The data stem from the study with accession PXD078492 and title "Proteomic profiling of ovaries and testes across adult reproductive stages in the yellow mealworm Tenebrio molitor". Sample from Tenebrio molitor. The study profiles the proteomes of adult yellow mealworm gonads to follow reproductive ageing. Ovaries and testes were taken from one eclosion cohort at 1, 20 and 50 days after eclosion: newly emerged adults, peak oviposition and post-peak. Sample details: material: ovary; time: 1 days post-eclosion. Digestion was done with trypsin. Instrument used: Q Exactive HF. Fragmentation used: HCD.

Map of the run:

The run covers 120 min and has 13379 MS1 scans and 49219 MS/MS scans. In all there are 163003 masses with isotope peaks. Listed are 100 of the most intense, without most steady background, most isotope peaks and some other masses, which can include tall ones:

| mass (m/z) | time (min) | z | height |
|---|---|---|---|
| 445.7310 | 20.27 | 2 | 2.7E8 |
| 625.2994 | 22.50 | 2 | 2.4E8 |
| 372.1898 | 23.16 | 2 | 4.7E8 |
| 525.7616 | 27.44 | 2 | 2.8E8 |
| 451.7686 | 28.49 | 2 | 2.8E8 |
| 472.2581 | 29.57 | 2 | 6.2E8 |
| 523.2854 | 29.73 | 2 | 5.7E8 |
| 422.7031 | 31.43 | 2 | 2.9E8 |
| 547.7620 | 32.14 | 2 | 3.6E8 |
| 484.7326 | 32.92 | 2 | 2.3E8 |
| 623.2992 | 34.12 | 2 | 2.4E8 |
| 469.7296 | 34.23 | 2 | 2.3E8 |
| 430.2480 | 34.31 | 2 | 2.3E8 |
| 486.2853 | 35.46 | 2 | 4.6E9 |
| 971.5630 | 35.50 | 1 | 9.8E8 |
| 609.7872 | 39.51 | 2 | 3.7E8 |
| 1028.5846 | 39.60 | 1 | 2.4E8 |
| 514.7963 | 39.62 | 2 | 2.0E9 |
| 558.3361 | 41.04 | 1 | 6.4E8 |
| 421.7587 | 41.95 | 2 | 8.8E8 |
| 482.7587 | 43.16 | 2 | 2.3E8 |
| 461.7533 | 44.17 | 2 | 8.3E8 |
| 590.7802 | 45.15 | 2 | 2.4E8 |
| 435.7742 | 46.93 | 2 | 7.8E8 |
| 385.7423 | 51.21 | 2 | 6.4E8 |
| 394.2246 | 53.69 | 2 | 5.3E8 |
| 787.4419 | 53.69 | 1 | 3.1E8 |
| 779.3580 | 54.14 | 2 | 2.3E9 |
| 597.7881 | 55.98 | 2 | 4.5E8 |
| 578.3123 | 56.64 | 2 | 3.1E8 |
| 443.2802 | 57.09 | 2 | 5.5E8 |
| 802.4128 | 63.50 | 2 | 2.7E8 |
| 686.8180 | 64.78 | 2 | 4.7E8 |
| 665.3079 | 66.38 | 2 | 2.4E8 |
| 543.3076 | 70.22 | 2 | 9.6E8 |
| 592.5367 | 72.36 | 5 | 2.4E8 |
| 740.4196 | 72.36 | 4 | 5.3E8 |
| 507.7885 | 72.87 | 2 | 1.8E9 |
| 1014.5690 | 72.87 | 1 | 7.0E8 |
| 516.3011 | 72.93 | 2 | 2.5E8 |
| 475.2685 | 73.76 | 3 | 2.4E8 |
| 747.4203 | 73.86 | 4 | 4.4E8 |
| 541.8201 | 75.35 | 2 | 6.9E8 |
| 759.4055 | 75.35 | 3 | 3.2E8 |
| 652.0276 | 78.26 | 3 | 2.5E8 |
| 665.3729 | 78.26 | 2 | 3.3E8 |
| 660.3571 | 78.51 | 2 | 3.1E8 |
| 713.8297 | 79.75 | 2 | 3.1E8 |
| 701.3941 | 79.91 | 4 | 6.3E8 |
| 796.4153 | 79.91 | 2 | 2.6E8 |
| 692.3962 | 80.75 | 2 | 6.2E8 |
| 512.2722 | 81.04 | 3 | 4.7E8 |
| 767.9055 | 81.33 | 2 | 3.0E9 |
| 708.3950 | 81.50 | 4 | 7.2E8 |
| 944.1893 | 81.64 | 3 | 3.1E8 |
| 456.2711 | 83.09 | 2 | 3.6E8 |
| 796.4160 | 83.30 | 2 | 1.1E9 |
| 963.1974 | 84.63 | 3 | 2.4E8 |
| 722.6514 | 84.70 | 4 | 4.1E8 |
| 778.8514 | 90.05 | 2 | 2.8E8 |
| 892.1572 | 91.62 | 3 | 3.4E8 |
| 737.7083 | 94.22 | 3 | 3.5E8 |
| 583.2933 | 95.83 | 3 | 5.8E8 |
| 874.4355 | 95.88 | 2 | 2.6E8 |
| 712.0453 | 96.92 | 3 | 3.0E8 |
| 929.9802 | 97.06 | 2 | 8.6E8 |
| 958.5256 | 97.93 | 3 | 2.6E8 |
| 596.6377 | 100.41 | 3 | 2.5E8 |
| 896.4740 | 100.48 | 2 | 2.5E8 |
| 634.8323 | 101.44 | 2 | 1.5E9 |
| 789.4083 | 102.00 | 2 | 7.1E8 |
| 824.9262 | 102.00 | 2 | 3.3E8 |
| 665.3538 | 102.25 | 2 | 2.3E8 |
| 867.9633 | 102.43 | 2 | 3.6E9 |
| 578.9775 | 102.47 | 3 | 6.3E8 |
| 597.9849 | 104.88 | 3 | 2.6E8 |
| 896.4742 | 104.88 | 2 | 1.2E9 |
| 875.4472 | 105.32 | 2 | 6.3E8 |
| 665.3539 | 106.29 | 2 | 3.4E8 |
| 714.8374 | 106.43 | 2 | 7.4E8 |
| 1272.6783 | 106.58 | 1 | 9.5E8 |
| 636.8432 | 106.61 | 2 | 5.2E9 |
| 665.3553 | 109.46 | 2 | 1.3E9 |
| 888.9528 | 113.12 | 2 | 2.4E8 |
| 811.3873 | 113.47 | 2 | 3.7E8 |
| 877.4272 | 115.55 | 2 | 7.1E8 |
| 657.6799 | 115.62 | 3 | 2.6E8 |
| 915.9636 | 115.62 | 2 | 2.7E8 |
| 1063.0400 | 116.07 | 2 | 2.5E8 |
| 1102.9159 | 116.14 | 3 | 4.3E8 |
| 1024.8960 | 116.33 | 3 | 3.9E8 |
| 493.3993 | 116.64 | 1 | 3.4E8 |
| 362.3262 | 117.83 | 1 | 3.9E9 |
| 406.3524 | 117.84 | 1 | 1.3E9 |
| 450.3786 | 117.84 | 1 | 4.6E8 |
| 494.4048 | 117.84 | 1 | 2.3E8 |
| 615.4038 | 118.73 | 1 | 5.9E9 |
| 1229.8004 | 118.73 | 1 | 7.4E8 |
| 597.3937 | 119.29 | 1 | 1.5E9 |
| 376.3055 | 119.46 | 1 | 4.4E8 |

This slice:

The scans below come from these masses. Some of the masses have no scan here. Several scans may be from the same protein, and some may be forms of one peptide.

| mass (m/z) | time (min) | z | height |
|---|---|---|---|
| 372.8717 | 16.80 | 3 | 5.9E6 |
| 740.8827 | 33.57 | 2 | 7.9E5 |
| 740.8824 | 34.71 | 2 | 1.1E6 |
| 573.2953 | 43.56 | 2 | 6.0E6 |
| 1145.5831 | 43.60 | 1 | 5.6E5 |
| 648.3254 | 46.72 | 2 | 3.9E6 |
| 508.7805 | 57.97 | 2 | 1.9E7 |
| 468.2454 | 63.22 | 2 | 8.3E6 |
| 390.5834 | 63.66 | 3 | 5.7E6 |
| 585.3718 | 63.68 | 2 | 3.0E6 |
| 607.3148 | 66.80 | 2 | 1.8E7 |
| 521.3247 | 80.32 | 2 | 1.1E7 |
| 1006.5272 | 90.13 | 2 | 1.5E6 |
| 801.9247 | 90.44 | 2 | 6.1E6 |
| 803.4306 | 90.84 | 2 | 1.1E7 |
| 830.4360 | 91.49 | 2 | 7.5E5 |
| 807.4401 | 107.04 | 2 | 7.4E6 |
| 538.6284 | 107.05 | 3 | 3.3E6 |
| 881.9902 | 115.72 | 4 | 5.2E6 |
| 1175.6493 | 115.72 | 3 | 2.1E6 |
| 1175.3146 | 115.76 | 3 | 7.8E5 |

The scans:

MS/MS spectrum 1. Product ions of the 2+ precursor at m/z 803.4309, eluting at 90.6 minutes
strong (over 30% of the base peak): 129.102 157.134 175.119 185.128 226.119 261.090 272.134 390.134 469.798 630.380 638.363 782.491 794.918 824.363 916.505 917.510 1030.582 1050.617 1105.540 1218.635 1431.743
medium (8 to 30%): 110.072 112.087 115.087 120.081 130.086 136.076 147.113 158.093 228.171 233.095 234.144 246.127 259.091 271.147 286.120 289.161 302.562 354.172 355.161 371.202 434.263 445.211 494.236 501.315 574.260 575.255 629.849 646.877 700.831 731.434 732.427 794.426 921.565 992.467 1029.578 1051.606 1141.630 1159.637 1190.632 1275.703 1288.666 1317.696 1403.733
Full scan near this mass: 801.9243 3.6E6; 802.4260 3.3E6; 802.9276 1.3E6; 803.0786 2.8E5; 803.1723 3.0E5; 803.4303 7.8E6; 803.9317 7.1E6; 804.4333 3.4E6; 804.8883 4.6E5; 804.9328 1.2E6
Identified fragments:
m/z 129.102: y1-H2O
m/z 130.086: y1-NH3
m/z 147.113: y1
m/z 157.134: a2
m/z 185.128: b2
m/z 234.144: y2
m/z 434.263: y4
m/z 445.211: b4
m/z 574.260: b5
m/z 630.380: y6
m/z 731.434: y7
m/z 916.505: y9
m/z 917.510: y9 13C
m/z 1029.578: y10
m/z 1030.582: y10 13C
m/z 1141.630: y11-NH3
Candidates:
* AIMEEIGQTPVSLSK via the M+3 peak (confidence 99%)

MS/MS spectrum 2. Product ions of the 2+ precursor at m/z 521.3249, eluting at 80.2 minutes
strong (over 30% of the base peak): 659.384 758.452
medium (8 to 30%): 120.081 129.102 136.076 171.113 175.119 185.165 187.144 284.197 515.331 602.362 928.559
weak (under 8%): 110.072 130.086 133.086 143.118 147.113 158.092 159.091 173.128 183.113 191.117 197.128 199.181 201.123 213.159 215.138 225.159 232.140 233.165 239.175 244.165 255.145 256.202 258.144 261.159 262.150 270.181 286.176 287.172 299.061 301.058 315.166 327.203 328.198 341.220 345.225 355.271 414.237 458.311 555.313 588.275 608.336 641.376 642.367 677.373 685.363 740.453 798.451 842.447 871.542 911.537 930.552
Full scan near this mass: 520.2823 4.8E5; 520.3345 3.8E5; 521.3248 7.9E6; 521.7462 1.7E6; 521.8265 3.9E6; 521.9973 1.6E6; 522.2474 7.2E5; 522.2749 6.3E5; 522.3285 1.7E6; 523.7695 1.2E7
Identified fragments:
m/z 143.118: a2
m/z 158.092: y1-NH3
m/z 171.113: b2
m/z 175.119: y1
m/z 185.165: internal IV-CO
m/z 213.159: internal IV
m/z 232.140: y2
m/z 256.202: a3
m/z 258.144: internal SGL
m/z 270.181: internal GIV
m/z 284.197: b3
m/z 315.166: internal GSGL
m/z 327.203: internal GIVG
m/z 328.198: y3-NH3
m/z 341.220: internal GLIG
m/z 345.225: y3
m/z 458.311: y4
m/z 515.331: y5
m/z 602.362: y6
m/z 641.376: y7-H2O
m/z 659.384: y7
m/z 758.452: y8
m/z 871.542: y9
m/z 911.537: y10-NH3
m/z 928.559: y10
Candidates:
* IGIVGSGLIGR (confidence 99%)

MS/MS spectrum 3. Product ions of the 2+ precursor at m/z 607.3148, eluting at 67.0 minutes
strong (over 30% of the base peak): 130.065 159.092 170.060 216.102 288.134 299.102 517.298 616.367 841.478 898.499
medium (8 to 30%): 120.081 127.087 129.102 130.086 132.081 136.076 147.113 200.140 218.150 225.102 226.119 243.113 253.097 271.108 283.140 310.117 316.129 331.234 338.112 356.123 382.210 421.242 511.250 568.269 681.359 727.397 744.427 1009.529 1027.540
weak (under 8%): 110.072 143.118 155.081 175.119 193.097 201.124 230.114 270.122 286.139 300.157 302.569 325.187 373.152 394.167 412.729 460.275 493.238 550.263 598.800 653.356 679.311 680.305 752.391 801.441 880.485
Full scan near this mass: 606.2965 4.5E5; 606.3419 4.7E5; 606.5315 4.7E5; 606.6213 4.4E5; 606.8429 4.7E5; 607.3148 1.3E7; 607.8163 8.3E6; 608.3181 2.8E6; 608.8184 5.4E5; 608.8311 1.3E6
Identified fragments:
m/z 127.087: internal GP-CO
m/z 129.102: y1-H2O
m/z 130.086: y1-NH3
m/z 147.113: y1
m/z 155.081: internal GP
m/z 159.092: immonium W
m/z 200.140: y2-H2O
m/z 201.124: y2-NH3
m/z 218.150: y2
m/z 226.119: internal PQ
m/z 283.140: internal GPQ
m/z 286.139: internal VGE
m/z 288.134: a2
m/z 300.157: internal GEI
m/z 316.129: b2
m/z 325.187: internal PQV
m/z 331.234: y3
m/z 373.152: b3
m/z 382.210: internal GPQV
m/z 412.729: y8-NH3(2+)
m/z 421.242: y8(2+)
m/z 460.275: y4
m/z 511.250: internal PQVGE
m/z 517.298: y5
m/z 598.800: prec-NH3(2+)
m/z 616.367: y6
m/z 680.305: b6-NH3
m/z 727.397: y7-NH3
m/z 744.427: y7
m/z 841.478: y8
m/z 880.485: y9-H2O
m/z 898.499: y9
m/z 1009.529: y10-H2O
m/z 1027.540: y10
Candidates:
* WEGPQVGEIAK (confidence 99%)

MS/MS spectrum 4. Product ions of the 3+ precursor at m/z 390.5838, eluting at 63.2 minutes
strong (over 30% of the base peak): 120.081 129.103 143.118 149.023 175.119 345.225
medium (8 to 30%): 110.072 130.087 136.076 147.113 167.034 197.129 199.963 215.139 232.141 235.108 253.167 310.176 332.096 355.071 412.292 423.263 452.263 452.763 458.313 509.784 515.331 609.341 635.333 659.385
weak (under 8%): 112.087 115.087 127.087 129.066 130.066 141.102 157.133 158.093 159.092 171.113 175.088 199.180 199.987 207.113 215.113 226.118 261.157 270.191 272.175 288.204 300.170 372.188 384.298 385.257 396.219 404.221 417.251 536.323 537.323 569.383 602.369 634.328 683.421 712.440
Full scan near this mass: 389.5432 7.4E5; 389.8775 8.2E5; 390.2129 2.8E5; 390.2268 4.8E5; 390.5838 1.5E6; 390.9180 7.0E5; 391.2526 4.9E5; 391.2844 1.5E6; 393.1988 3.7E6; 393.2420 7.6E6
Relative to scan 2, the neutral mass is about 128.09 Da heavier. The peaks in common include that scan's y1, y2, y3, y4, y5, y6 and y7. Shifted by that mass: that scan's b3 to 412.292 (b4 here).
Identified fragments:
m/z 112.087: immonium R-NH3
m/z 141.102: b3-H2O(2+)
m/z 158.093: y1-NH3
m/z 175.119: y1
m/z 215.113: y2-NH3
m/z 232.141: y2
m/z 345.225: y3
m/z 384.298: a4
m/z 412.292: b4
m/z 458.313: y4
m/z 515.331: y5
m/z 602.369: y6
m/z 659.385: y7
m/z 712.440: b8
Candidates:
* KIGIVGSGLIGR (confidence 99%)

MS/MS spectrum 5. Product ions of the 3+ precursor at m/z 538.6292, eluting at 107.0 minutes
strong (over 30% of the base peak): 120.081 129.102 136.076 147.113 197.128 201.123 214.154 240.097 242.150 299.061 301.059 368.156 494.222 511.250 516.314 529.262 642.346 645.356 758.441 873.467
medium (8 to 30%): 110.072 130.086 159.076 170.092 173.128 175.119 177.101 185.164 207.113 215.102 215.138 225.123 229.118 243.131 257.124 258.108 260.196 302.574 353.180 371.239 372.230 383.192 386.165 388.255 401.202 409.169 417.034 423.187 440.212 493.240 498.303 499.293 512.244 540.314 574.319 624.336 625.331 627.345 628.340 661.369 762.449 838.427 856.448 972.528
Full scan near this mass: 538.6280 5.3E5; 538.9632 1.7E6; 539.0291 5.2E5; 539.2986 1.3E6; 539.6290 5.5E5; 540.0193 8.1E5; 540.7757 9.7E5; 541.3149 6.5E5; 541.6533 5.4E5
Identified fragments:
m/z 129.102: y1-H2O
m/z 130.086: y1-NH3
m/z 147.113: y1
m/z 159.076: internal SA
m/z 201.123: internal DI-CO
m/z 214.154: a2
m/z 215.102: internal VD
m/z 225.123: b2-NH3
m/z 229.118: internal DI
m/z 240.097: internal EQ-H2O
m/z 242.150: b2
m/z 257.124: internal QQ
m/z 258.108: internal EQ
m/z 260.196: y2
m/z 353.180: b3-H2O
m/z 368.156: internal EQQ-H2O
m/z 386.165: internal EQQ
m/z 388.255: y3
m/z 401.202: internal IESA
m/z 440.212: b4-H2O
m/z 498.303: y4-H2O
m/z 511.250: b5-H2O
m/z 516.314: y4
m/z 529.262: b5
m/z 624.336: b6-H2O
m/z 627.345: y5-H2O
m/z 642.346: b6
m/z 645.356: y5
m/z 758.441: y6
m/z 838.427: b8-H2O
m/z 856.448: b8
m/z 873.467: y7
m/z 972.528: y8
Candidates:
* QIESALVDIEQQLK (confidence 99%)

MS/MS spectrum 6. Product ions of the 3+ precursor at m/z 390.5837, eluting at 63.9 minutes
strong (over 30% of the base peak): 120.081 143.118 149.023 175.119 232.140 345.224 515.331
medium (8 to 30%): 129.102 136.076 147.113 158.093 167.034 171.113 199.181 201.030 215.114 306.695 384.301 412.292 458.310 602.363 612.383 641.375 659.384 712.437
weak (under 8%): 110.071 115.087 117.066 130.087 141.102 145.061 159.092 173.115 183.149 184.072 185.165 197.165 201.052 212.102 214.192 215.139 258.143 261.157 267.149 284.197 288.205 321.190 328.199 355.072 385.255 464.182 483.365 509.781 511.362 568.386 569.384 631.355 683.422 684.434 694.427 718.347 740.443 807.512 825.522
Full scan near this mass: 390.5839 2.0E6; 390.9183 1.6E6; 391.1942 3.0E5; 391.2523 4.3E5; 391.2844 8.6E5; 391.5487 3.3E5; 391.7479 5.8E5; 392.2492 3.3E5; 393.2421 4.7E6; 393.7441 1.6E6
Same precursor as scan 4. Shared peaks include scan 4's b8, y1, y2, y3, y4, y5, y6 and y7.
Identified fragments:
m/z 117.066: internal GS-CO
m/z 141.102: b3-H2O(2+)
m/z 143.118: internal IG-CO
m/z 145.061: internal GS
m/z 158.093: y1-NH3
m/z 171.113: internal IG
m/z 173.115: y3(2+)
m/z 175.119: y1
m/z 214.192: a2
m/z 215.114: y2-NH3
m/z 232.140: y2
m/z 258.143: internal SGL
m/z 284.197: internal IGI
m/z 321.190: y7-H2O(2+)
m/z 328.199: y3-NH3
m/z 345.224: y3
m/z 384.301: a4
m/z 412.292: b4
m/z 458.310: y4
m/z 483.365: a5
m/z 511.362: b5
m/z 515.331: y5
m/z 568.386: b6
m/z 602.363: y6
m/z 641.375: y7-H2O
m/z 659.384: y7
m/z 694.427: b8-H2O
m/z 712.437: b8
m/z 740.443: y8-H2O
m/z 807.512: b9-H2O
m/z 825.522: b9
Candidates:
* KIGIVGSGLIGR (confidence 99%)

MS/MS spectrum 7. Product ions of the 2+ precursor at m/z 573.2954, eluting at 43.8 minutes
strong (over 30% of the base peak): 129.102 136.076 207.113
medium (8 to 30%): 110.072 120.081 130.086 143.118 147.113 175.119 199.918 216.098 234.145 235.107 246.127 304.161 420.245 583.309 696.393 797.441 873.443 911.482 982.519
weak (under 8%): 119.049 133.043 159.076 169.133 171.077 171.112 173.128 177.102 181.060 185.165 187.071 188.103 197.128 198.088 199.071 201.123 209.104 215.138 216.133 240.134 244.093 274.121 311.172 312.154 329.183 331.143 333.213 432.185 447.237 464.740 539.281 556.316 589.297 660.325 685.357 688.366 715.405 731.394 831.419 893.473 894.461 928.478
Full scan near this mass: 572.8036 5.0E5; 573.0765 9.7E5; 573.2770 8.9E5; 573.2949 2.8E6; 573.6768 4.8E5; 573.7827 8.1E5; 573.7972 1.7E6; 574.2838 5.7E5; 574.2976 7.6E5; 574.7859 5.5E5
Identified fragments:
m/z 129.102: y1-H2O
m/z 130.086: y1-NH3
m/z 136.076: immonium Y
m/z 147.113: y1
m/z 188.103: internal NT-CO
m/z 197.128: internal TI-H2O
m/z 198.088: internal NT-H2O
m/z 207.113: a2
m/z 215.138: internal TI
m/z 216.098: internal NT
m/z 216.133: y2-H2O
m/z 234.145: y2
m/z 235.107: b2
m/z 311.172: internal NTI-H2O
m/z 329.183: internal NTI
m/z 331.143: b3-H2O
m/z 333.213: y3
m/z 420.245: y4
m/z 432.185: b4-H2O
m/z 447.237: y8-H2O(2+)
m/z 583.309: y5
m/z 696.393: y6
m/z 797.441: y7
m/z 893.473: y8-H2O
m/z 894.461: y8-NH3
m/z 911.482: y8
m/z 982.519: y9
Candidates:
* YANTIYSVSK (confidence 99%)

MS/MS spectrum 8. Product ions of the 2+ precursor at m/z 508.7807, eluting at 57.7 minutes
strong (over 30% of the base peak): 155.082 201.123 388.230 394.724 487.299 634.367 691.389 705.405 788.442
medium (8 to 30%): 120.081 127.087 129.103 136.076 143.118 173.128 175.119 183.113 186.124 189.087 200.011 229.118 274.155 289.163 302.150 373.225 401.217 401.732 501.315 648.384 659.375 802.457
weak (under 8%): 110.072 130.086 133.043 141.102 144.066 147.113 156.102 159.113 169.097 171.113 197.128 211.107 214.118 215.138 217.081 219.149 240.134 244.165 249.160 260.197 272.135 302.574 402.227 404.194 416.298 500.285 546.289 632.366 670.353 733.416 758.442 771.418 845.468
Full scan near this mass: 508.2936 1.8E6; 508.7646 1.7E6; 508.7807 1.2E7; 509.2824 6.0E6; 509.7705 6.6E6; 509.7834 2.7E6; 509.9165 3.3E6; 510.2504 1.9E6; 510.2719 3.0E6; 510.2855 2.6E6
Identified fragments:
m/z 120.081: immonium F
m/z 127.087: internal PG-CO
m/z 155.082: internal PG
m/z 175.119: y1
m/z 186.124: internal VN-CO
m/z 197.128: internal VP
m/z 201.123: a2
m/z 211.107: b2-H2O
m/z 214.118: internal VN
m/z 229.118: b2
m/z 272.135: y2-NH3
m/z 289.163: y2
m/z 302.150: internal PGF
m/z 388.230: y3
m/z 394.724: y7(2+)
m/z 401.217: internal VPGF
m/z 487.299: y4
m/z 500.285: internal PGFVV
m/z 634.367: y5
m/z 691.389: y6
m/z 771.418: y7-NH3
m/z 788.442: y7
Candidates:
* EVPGFVVNR (confidence 99%)

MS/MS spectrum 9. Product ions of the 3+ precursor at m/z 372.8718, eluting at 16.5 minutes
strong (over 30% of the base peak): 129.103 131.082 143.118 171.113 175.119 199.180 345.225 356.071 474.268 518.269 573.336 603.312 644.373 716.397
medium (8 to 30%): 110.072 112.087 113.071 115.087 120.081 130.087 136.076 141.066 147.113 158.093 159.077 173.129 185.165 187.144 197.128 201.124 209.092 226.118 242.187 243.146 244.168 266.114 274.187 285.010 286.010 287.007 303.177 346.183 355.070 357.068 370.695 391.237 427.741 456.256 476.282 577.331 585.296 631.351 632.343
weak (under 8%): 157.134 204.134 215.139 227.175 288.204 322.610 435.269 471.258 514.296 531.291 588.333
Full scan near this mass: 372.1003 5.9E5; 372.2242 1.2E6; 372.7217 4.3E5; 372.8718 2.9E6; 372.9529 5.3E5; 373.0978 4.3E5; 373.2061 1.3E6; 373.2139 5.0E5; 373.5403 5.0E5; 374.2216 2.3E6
Identified fragments:
m/z 112.087: immonium R-NH3
m/z 131.082: a2
m/z 141.066: b2-H2O
m/z 158.093: y1-NH3
m/z 159.077: b2
m/z 175.119: y1
m/z 274.187: y2
m/z 345.225: y3
m/z 456.256: y4-H2O
m/z 471.258: y8-NH3(2+)
m/z 474.268: y4
m/z 514.296: b5
m/z 585.296: y5-H2O
m/z 603.312: y5
m/z 716.397: y6
Candidates:
* GTNKLEEAVR (confidence 99%)

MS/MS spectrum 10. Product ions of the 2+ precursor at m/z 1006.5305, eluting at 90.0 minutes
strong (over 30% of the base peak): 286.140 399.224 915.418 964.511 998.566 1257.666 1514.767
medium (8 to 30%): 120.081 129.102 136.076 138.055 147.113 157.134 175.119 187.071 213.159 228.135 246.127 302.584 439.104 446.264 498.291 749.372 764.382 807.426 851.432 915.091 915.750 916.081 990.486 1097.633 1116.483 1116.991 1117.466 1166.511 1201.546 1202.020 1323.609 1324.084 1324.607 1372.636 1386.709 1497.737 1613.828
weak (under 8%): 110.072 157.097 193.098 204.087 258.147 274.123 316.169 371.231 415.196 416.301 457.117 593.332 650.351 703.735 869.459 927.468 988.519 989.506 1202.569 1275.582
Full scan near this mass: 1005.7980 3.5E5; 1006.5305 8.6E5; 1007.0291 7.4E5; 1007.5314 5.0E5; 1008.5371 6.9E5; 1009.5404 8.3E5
Identified fragments:
m/z 175.119: y1
m/z 187.071: b2
m/z 213.159: internal VL
m/z 228.135: internal VQ
m/z 258.147: a3
m/z 286.140: b3
m/z 371.231: a4
m/z 399.224: b4
m/z 416.301: y3
m/z 498.291: b5
m/z 749.372: y12-NH3(2+)
m/z 807.426: y13(2+)
m/z 915.418: b8
m/z 998.566: y8
m/z 1097.633: y9
m/z 1257.666: y10
m/z 1386.709: y11
m/z 1497.737: y12-NH3
m/z 1514.767: y12
m/z 1613.828: y13
Candidates:
* DAVLVQEC[Carbamidomethyl]VPENLELKR (confidence 99%)

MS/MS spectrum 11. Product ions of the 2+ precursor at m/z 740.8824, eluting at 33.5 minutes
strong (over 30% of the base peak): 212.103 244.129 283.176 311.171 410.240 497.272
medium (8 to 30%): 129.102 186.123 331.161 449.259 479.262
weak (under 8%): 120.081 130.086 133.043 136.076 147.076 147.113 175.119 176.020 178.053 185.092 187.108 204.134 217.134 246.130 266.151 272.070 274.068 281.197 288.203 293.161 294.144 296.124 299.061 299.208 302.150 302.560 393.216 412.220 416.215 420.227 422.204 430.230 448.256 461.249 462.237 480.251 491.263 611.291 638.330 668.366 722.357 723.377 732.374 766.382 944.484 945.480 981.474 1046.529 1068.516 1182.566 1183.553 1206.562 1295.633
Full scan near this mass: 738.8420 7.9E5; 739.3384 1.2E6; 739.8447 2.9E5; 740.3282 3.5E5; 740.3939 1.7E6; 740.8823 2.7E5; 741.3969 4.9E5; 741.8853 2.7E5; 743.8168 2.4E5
Identified fragments:
m/z 120.081: immonium F
m/z 129.102: y1-H2O
m/z 130.086: y1-NH3
m/z 133.043: immonium C(cam)
m/z 147.113: y1
m/z 186.123: b2
m/z 281.197: b3-H2O
m/z 299.208: b3
m/z 420.227: y3
m/z 491.263: y4
m/z 611.291: b11(2+)
m/z 638.330: y5
m/z 732.374: prec-NH3(2+)
m/z 766.382: y6
m/z 981.474: y8
m/z 1068.516: y9
m/z 1182.566: y10
m/z 1295.633: y11
Candidates:
* GKLNSSQQFAC[Carbamidomethyl]IK (confidence 90%)

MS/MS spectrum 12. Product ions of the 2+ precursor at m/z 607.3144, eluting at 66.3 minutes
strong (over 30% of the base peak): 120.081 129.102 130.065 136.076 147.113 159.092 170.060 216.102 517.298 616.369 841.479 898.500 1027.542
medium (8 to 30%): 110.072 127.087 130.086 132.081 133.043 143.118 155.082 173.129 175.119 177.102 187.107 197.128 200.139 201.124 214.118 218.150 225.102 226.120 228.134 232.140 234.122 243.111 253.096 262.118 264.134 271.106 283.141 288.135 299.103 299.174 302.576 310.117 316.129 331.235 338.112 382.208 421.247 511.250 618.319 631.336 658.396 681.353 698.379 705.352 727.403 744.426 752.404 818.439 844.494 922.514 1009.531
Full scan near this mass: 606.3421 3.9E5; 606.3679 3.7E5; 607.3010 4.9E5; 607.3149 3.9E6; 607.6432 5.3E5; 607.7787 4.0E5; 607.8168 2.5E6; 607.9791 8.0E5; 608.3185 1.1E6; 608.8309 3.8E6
Same precursor as scan 3. Recurring here: scan 3's y3, y5, y6, y7, y8, y8(2+), y9 and y10.
Identified fragments:
m/z 129.102: y1-H2O
m/z 130.086: y1-NH3
m/z 147.113: y1
m/z 159.092: immonium W
m/z 200.139: y2-H2O
m/z 201.124: y2-NH3
m/z 218.150: y2
m/z 283.141: internal GPQ
m/z 288.135: a2
m/z 316.129: b2
m/z 331.235: y3
m/z 382.208: internal GPQV
m/z 421.247: y8(2+)
m/z 511.250: internal PQVGE
m/z 517.298: y5
m/z 616.369: y6
m/z 727.403: y7-NH3
m/z 744.426: y7
m/z 841.479: y8
m/z 898.500: y9
m/z 1009.531: y10-H2O
m/z 1027.542: y10
Candidates:
* WEGPQVGEIAK (confidence 99%)

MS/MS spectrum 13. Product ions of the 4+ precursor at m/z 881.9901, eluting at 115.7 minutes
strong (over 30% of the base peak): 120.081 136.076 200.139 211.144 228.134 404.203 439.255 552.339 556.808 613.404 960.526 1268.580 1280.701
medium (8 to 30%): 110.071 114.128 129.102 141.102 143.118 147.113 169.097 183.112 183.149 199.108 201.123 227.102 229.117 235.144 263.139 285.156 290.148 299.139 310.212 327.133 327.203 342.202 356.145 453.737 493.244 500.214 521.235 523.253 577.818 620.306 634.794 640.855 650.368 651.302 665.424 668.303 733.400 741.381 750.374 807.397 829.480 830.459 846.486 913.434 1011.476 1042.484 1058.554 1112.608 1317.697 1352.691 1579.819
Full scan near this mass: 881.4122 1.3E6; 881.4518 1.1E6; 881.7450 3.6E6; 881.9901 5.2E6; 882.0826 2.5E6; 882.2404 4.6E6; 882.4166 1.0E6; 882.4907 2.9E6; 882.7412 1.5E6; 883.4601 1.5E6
Identified fragments:
m/z 110.071: immonium H
m/z 129.102: y1-H2O
m/z 136.076: immonium Y
m/z 141.102: internal PA-CO
m/z 147.113: y1
m/z 169.097: internal PA
m/z 183.149: internal PL-CO
m/z 200.139: a2
m/z 201.123: internal VE-CO
m/z 211.144: internal PL
m/z 228.134: b2
m/z 229.117: internal VE
m/z 235.144: internal YV-CO
m/z 263.139: internal YV
m/z 299.139: internal YY-CO
m/z 310.212: internal VPL
m/z 327.133: internal YY
m/z 327.203: b3
m/z 342.202: internal LVE
m/z 439.255: internal PLVE
m/z 500.214: internal PWTD
m/z 523.253: internal PYYV
m/z 552.339: internal PLVEI
m/z 556.808: y10(2+)
m/z 577.818: b11(2+)
m/z 613.404: y6
m/z 620.306: internal PPYYV
m/z 640.855: y12(2+)
m/z 650.368: b6
m/z 665.424: internal PLVEII
m/z 668.303: internal PAPWTD
m/z 829.480: y8
m/z 846.486: b8
m/z 960.526: b9
m/z 1112.608: y10
m/z 1280.701: y12
m/z 1317.697: b12
m/z 1579.819: b14
Candidates:
* NIVVSHPVNPPYYVPLVEIIPAPWTDPAVAKK via the M+1 peak (confidence 90%)

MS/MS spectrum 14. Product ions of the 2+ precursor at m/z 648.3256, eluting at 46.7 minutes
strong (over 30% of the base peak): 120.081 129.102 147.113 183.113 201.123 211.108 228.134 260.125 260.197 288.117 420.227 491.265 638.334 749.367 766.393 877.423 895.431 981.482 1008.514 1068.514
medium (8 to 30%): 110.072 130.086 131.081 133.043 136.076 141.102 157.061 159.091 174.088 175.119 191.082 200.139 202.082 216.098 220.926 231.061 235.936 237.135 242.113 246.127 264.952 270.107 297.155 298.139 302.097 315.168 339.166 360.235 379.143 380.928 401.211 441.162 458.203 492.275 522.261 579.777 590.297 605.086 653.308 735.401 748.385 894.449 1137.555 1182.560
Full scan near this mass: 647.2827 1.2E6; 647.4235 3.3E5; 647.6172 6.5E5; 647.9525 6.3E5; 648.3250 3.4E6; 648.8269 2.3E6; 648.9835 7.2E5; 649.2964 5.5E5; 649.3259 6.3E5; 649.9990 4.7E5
Against scan 11, this peptide measures about 185.11 Da lighter. Shared peaks include scan 11's y1, y3, y4, y5, y6, y8, y9 and y10.
Identified fragments:
m/z 120.081: immonium F
m/z 129.102: y1-H2O
m/z 130.086: y1-NH3
m/z 133.043: immonium C(cam)
m/z 147.113: y1
m/z 174.088: internal NS-CO
m/z 200.139: a2
m/z 202.082: internal NS
m/z 211.108: b2-NH3
m/z 216.098: internal SQ
m/z 228.134: b2
m/z 260.197: y2
m/z 297.155: b3-H2O
m/z 298.139: b3-NH3
m/z 315.168: b3
m/z 379.143: internal FAC[Carbamidomethyl]
m/z 420.227: y3
m/z 491.265: y4
m/z 638.334: y5
m/z 749.367: y6-NH3
m/z 766.393: y6
m/z 877.423: y7-NH3
m/z 894.449: y7
m/z 981.482: y8
m/z 1068.514: y9
m/z 1182.560: y10
Candidates:
* LNSSQQFAC[Carbamidomethyl]IK (confidence 99%)

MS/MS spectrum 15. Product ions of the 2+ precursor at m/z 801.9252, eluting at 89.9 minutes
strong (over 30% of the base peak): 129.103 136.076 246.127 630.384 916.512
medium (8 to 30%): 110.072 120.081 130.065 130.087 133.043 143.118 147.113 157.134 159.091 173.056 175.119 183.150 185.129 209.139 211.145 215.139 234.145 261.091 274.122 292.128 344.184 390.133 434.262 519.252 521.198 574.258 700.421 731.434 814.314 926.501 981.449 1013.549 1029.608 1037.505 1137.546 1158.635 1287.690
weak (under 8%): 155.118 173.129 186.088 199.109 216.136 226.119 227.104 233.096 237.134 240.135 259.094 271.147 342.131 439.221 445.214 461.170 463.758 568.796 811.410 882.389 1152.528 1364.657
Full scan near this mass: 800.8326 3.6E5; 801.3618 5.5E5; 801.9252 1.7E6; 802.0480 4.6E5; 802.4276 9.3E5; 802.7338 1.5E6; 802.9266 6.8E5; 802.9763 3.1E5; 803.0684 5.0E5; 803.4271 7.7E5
Identified fragments:
m/z 129.103: y1-H2O
m/z 130.087: y1-NH3
m/z 147.113: y1
m/z 157.134: a2
m/z 185.129: b2
m/z 216.136: y2-H2O
m/z 234.145: y2
m/z 390.133: internal MEE
m/z 434.262: y4
m/z 445.214: b4
m/z 574.258: b5
m/z 630.384: y6
m/z 731.434: y7
m/z 916.512: y9
m/z 1029.608: y10
m/z 1158.635: y11
m/z 1287.690: y12
Candidates:
* AIMEEIGQTPVSLSK (confidence 99%)

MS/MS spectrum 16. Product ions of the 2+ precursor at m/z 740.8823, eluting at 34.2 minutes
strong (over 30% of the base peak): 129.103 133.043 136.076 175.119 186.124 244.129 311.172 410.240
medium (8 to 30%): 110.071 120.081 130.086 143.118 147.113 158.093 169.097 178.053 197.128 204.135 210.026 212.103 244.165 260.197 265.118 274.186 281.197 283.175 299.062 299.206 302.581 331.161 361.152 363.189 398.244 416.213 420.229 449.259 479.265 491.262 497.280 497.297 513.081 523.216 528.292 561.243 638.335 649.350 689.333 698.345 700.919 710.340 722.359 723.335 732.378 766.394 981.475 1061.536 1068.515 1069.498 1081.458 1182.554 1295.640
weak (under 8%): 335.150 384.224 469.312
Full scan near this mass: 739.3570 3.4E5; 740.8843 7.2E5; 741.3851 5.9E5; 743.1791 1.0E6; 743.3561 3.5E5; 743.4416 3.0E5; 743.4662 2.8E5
The same precursor as scan 11. The peaks in common include scan 11's y3, y4, y5, y6, y8, y9, y10 and y11.
Identified fragments:
m/z 120.081: immonium F
m/z 129.103: y1-H2O
m/z 130.086: y1-NH3
m/z 133.043: immonium C(cam)
m/z 147.113: y1
m/z 169.097: b2-NH3
m/z 186.124: b2
m/z 260.197: y2
m/z 281.197: b3-H2O
m/z 299.206: b3
m/z 420.229: y3
m/z 491.262: y4
m/z 638.335: y5
m/z 698.345: b7-NH3
m/z 732.378: prec-NH3(2+)
m/z 766.394: y6
m/z 981.475: y8
m/z 1061.536: b10
m/z 1068.515: y9
m/z 1182.554: y10
m/z 1295.640: y11
Candidates:
* GKLNSSQQFAC[Carbamidomethyl]IK (confidence 99%)

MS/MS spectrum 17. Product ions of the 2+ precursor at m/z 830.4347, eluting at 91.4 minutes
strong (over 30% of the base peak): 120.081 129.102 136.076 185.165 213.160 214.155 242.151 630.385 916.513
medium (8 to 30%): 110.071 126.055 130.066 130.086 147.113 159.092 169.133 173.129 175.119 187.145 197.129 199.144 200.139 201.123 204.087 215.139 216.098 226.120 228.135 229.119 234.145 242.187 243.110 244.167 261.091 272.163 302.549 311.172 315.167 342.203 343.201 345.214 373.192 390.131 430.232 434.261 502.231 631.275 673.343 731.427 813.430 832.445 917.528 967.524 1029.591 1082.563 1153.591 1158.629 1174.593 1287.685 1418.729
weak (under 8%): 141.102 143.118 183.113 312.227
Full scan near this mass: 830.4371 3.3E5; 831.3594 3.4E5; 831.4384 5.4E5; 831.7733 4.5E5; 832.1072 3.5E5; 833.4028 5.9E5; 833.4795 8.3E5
Against scan 15, the neutral mass is about 57.02 Da heavier. Recurring here: that scan's y2, y4, y6, y7, y9, y10, y11 and y12. Shifted by that mass: that scan's b2 to 242.151, b4 to 502.231, b5 to 631.275.
Identified fragments:
m/z 129.102: y1-H2O
m/z 130.086: y1-NH3
m/z 147.113: y1
m/z 214.155: a2
m/z 234.145: y2
m/z 242.151: b2
m/z 373.192: b3
m/z 390.131: internal MEE
m/z 434.261: y4
m/z 502.231: b4
m/z 630.385: y6
m/z 631.275: b5
m/z 731.427: y7
m/z 916.513: y9
m/z 1029.591: y10
m/z 1158.629: y11
m/z 1287.685: y12
m/z 1418.729: y13
Candidates:
* [Carbamidomethyl]-AIMEEIGQTPVSLSK (confidence 75%)

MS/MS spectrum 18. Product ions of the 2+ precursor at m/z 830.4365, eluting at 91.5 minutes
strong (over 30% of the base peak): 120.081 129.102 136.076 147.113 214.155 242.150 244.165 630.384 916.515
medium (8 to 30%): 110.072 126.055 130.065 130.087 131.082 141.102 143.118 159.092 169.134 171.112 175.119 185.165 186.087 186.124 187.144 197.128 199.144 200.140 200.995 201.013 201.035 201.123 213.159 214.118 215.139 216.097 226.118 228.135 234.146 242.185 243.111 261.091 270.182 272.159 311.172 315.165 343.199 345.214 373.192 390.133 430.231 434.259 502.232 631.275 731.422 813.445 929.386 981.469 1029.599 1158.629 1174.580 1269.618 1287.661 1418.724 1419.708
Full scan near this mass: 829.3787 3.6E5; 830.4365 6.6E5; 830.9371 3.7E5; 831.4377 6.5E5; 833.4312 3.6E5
Relative to scan 15, this peptide measures about 57.02 Da heavier. Recurring here: that scan's y1, y2, y4, y6, y7, y9, y10 and y11. Shifted by that mass: scan 15's b2 to 242.150, b4 to 502.232, b5 to 631.275.
Identified fragments:
m/z 129.102: y1-H2O
m/z 130.087: y1-NH3
m/z 147.113: y1
m/z 214.155: a2
m/z 234.146: y2
m/z 242.150: b2
m/z 373.192: b3
m/z 390.133: internal MEE
m/z 434.259: y4
m/z 502.232: b4
m/z 630.384: y6
m/z 631.275: b5
m/z 731.422: y7
m/z 916.515: y9
m/z 1029.599: y10
m/z 1158.629: y11
m/z 1287.661: y12
m/z 1418.724: y13
Candidates:
* [Carbamidomethyl]-AIMEEIGQTPVSLSK (confidence 70%)

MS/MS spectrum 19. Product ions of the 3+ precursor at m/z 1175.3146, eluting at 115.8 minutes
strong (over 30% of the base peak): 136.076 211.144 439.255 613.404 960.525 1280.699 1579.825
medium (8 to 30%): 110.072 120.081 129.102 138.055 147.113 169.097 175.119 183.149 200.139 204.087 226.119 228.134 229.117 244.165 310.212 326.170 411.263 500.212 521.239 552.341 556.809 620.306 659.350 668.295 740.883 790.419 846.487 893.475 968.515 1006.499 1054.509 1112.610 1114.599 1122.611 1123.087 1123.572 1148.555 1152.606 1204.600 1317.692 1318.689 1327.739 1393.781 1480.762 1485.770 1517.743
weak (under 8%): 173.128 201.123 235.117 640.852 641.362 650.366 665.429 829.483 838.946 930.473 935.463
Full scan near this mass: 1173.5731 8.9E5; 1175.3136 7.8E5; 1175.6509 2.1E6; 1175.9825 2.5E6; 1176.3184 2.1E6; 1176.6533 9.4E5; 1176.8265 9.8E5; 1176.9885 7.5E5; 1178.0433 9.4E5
Identified fragments:
m/z 110.072: immonium H
m/z 129.102: y1-H2O
m/z 136.076: immonium Y
m/z 147.113: y1
m/z 169.097: internal PA
m/z 183.149: internal PL-CO
m/z 200.139: a2
m/z 201.123: internal VE-CO
m/z 211.144: internal PL
m/z 228.134: b2
m/z 229.117: internal VE
m/z 235.117: internal HP
m/z 310.212: internal VPL
m/z 439.255: internal PLVE
m/z 500.212: internal PWTD
m/z 521.239: internal PPYY
m/z 552.341: internal PLVEI
m/z 556.809: y10(2+)
m/z 613.404: y6
m/z 620.306: internal PPYYV
m/z 640.852: y12(2+)
m/z 650.366: b6
m/z 659.350: b12(2+)
m/z 740.883: b13(2+)
m/z 790.419: b14(2+)
m/z 829.483: y8
m/z 838.946: b15(2+)
m/z 846.487: b8
m/z 960.525: b9
m/z 1112.610: y10
m/z 1280.699: y12
m/z 1317.692: b12
m/z 1318.689: b12 13C
m/z 1393.781: y13
m/z 1480.762: b13
m/z 1579.825: b14
Candidates:
* NIVVSHPVNPPYYVPLVEIIPAPWTDPAVAKK (confidence 90%)

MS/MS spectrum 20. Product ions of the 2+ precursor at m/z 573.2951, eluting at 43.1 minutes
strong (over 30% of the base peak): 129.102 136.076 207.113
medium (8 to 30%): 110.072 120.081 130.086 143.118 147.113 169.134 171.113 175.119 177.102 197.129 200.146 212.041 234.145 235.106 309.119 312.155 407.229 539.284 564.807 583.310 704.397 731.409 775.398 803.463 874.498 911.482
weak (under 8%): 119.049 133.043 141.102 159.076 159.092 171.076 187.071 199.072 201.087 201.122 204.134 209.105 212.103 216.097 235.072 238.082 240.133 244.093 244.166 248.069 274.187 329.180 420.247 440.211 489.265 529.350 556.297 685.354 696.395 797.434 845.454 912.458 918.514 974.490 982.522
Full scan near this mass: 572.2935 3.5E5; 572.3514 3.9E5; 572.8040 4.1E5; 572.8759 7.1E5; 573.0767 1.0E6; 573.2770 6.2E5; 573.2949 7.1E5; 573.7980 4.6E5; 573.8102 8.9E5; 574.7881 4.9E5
The same precursor as scan 7. Recurring here: that scan's y1, y2, y4, y5, y6, y7, y8 and y9.
Identified fragments:
m/z 129.102: y1-H2O
m/z 130.086: y1-NH3
m/z 136.076: immonium Y
m/z 147.113: y1
m/z 207.113: a2
m/z 234.145: y2
m/z 235.106: b2
m/z 329.180: internal NTI
m/z 420.247: y4
m/z 583.310: y5
m/z 696.395: y6
m/z 797.434: y7
m/z 911.482: y8
m/z 912.458: b8
m/z 982.522: y9
Candidates:
* YANTIYSVSK (confidence 99%)

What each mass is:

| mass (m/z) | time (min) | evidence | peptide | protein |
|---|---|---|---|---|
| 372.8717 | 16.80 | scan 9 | GTNKLEEAVR | 3-hydroxyacyl-CoA dehydrogenase (A0A8J6HKZ5) |
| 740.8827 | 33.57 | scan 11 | GKLNSSQQFAC[Carbamidomethyl]IK | 3-hydroxyacyl-CoA dehydrogenase (A0A8J6HKZ5) |
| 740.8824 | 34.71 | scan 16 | GKLNSSQQFAC[Carbamidomethyl]IK | 3-hydroxyacyl-CoA dehydrogenase (A0A8J6HKZ5) |
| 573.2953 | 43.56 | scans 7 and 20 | YANTIYSVSK | 3-hydroxyacyl-CoA dehydrogenase (A0A8J6HKZ5) |
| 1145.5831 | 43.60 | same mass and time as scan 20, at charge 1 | YANTIYSVSK | 3-hydroxyacyl-CoA dehydrogenase (A0A8J6HKZ5) |
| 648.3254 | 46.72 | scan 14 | LNSSQQFAC[Carbamidomethyl]IK | 3-hydroxyacyl-CoA dehydrogenase (A0A8J6HKZ5) |
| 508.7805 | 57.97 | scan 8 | EVPGFVVNR | 3-hydroxyacyl-CoA dehydrogenase (A0A8J6HKZ5) |
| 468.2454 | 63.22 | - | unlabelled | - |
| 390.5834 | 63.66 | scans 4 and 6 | KIGIVGSGLIGR | 3-hydroxyacyl-CoA dehydrogenase (A0A8J6HKZ5) |
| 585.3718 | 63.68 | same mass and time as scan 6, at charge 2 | KIGIVGSGLIGR | 3-hydroxyacyl-CoA dehydrogenase (A0A8J6HKZ5) |
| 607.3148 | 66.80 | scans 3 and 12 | WEGPQVGEIAK | 3-hydroxyacyl-CoA dehydrogenase (A0A8J6HKZ5) |
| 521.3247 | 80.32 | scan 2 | IGIVGSGLIGR | 3-hydroxyacyl-CoA dehydrogenase (A0A8J6HKZ5) |
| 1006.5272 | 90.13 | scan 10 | DAVLVQEC[Carbamidomethyl]VPENLELKR | 3-hydroxyacyl-CoA dehydrogenase (A0A8J6HKZ5) |
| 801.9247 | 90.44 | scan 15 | AIMEEIGQTPVSLSK | 3-hydroxyacyl-CoA dehydrogenase (A0A8J6HKZ5) |
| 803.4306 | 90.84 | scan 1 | AIMEEIGQTPVSLSK via the M+3 peak | 3-hydroxyacyl-CoA dehydrogenase (A0A8J6HKZ5) |
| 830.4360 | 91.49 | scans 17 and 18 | [Carbamidomethyl]-AIMEEIGQTPVSLSK (uncertain) | 3-hydroxyacyl-CoA dehydrogenase (A0A8J6HKZ5), if the peptide is right |
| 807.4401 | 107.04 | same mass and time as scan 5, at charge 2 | QIESALVDIEQQLK | 3-hydroxyacyl-CoA dehydrogenase (A0A8J6HKZ5) |
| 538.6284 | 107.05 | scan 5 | QIESALVDIEQQLK | 3-hydroxyacyl-CoA dehydrogenase (A0A8J6HKZ5) |
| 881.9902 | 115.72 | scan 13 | NIVVSHPVNPPYYVPLVEIIPAPWTDPAVAKK via the M+1 peak | 3-hydroxyacyl-CoA dehydrogenase (A0A8J6HKZ5) |
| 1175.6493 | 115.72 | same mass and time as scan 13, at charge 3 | NIVVSHPVNPPYYVPLVEIIPAPWTDPAVAKK via the M+1 peak | 3-hydroxyacyl-CoA dehydrogenase (A0A8J6HKZ5) |
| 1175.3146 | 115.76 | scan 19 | NIVVSHPVNPPYYVPLVEIIPAPWTDPAVAKK | 3-hydroxyacyl-CoA dehydrogenase (A0A8J6HKZ5) |

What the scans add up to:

- Scans 1, 2, 3, 4, 5, 6, 7, 8, 9, 10, 11, 12, 13, 14, 15, 16, 19 and 20: 12 peptides of 3-hydroxyacyl-CoA dehydrogenase (GEV33_006555, A0A8J6HKZ5). These scans cover residues 4-15, 37-50, 60-99, 136-167, 170-193, 251-260 and 268-278 of its 311 residues. Scans 17 and 18 may belong here too.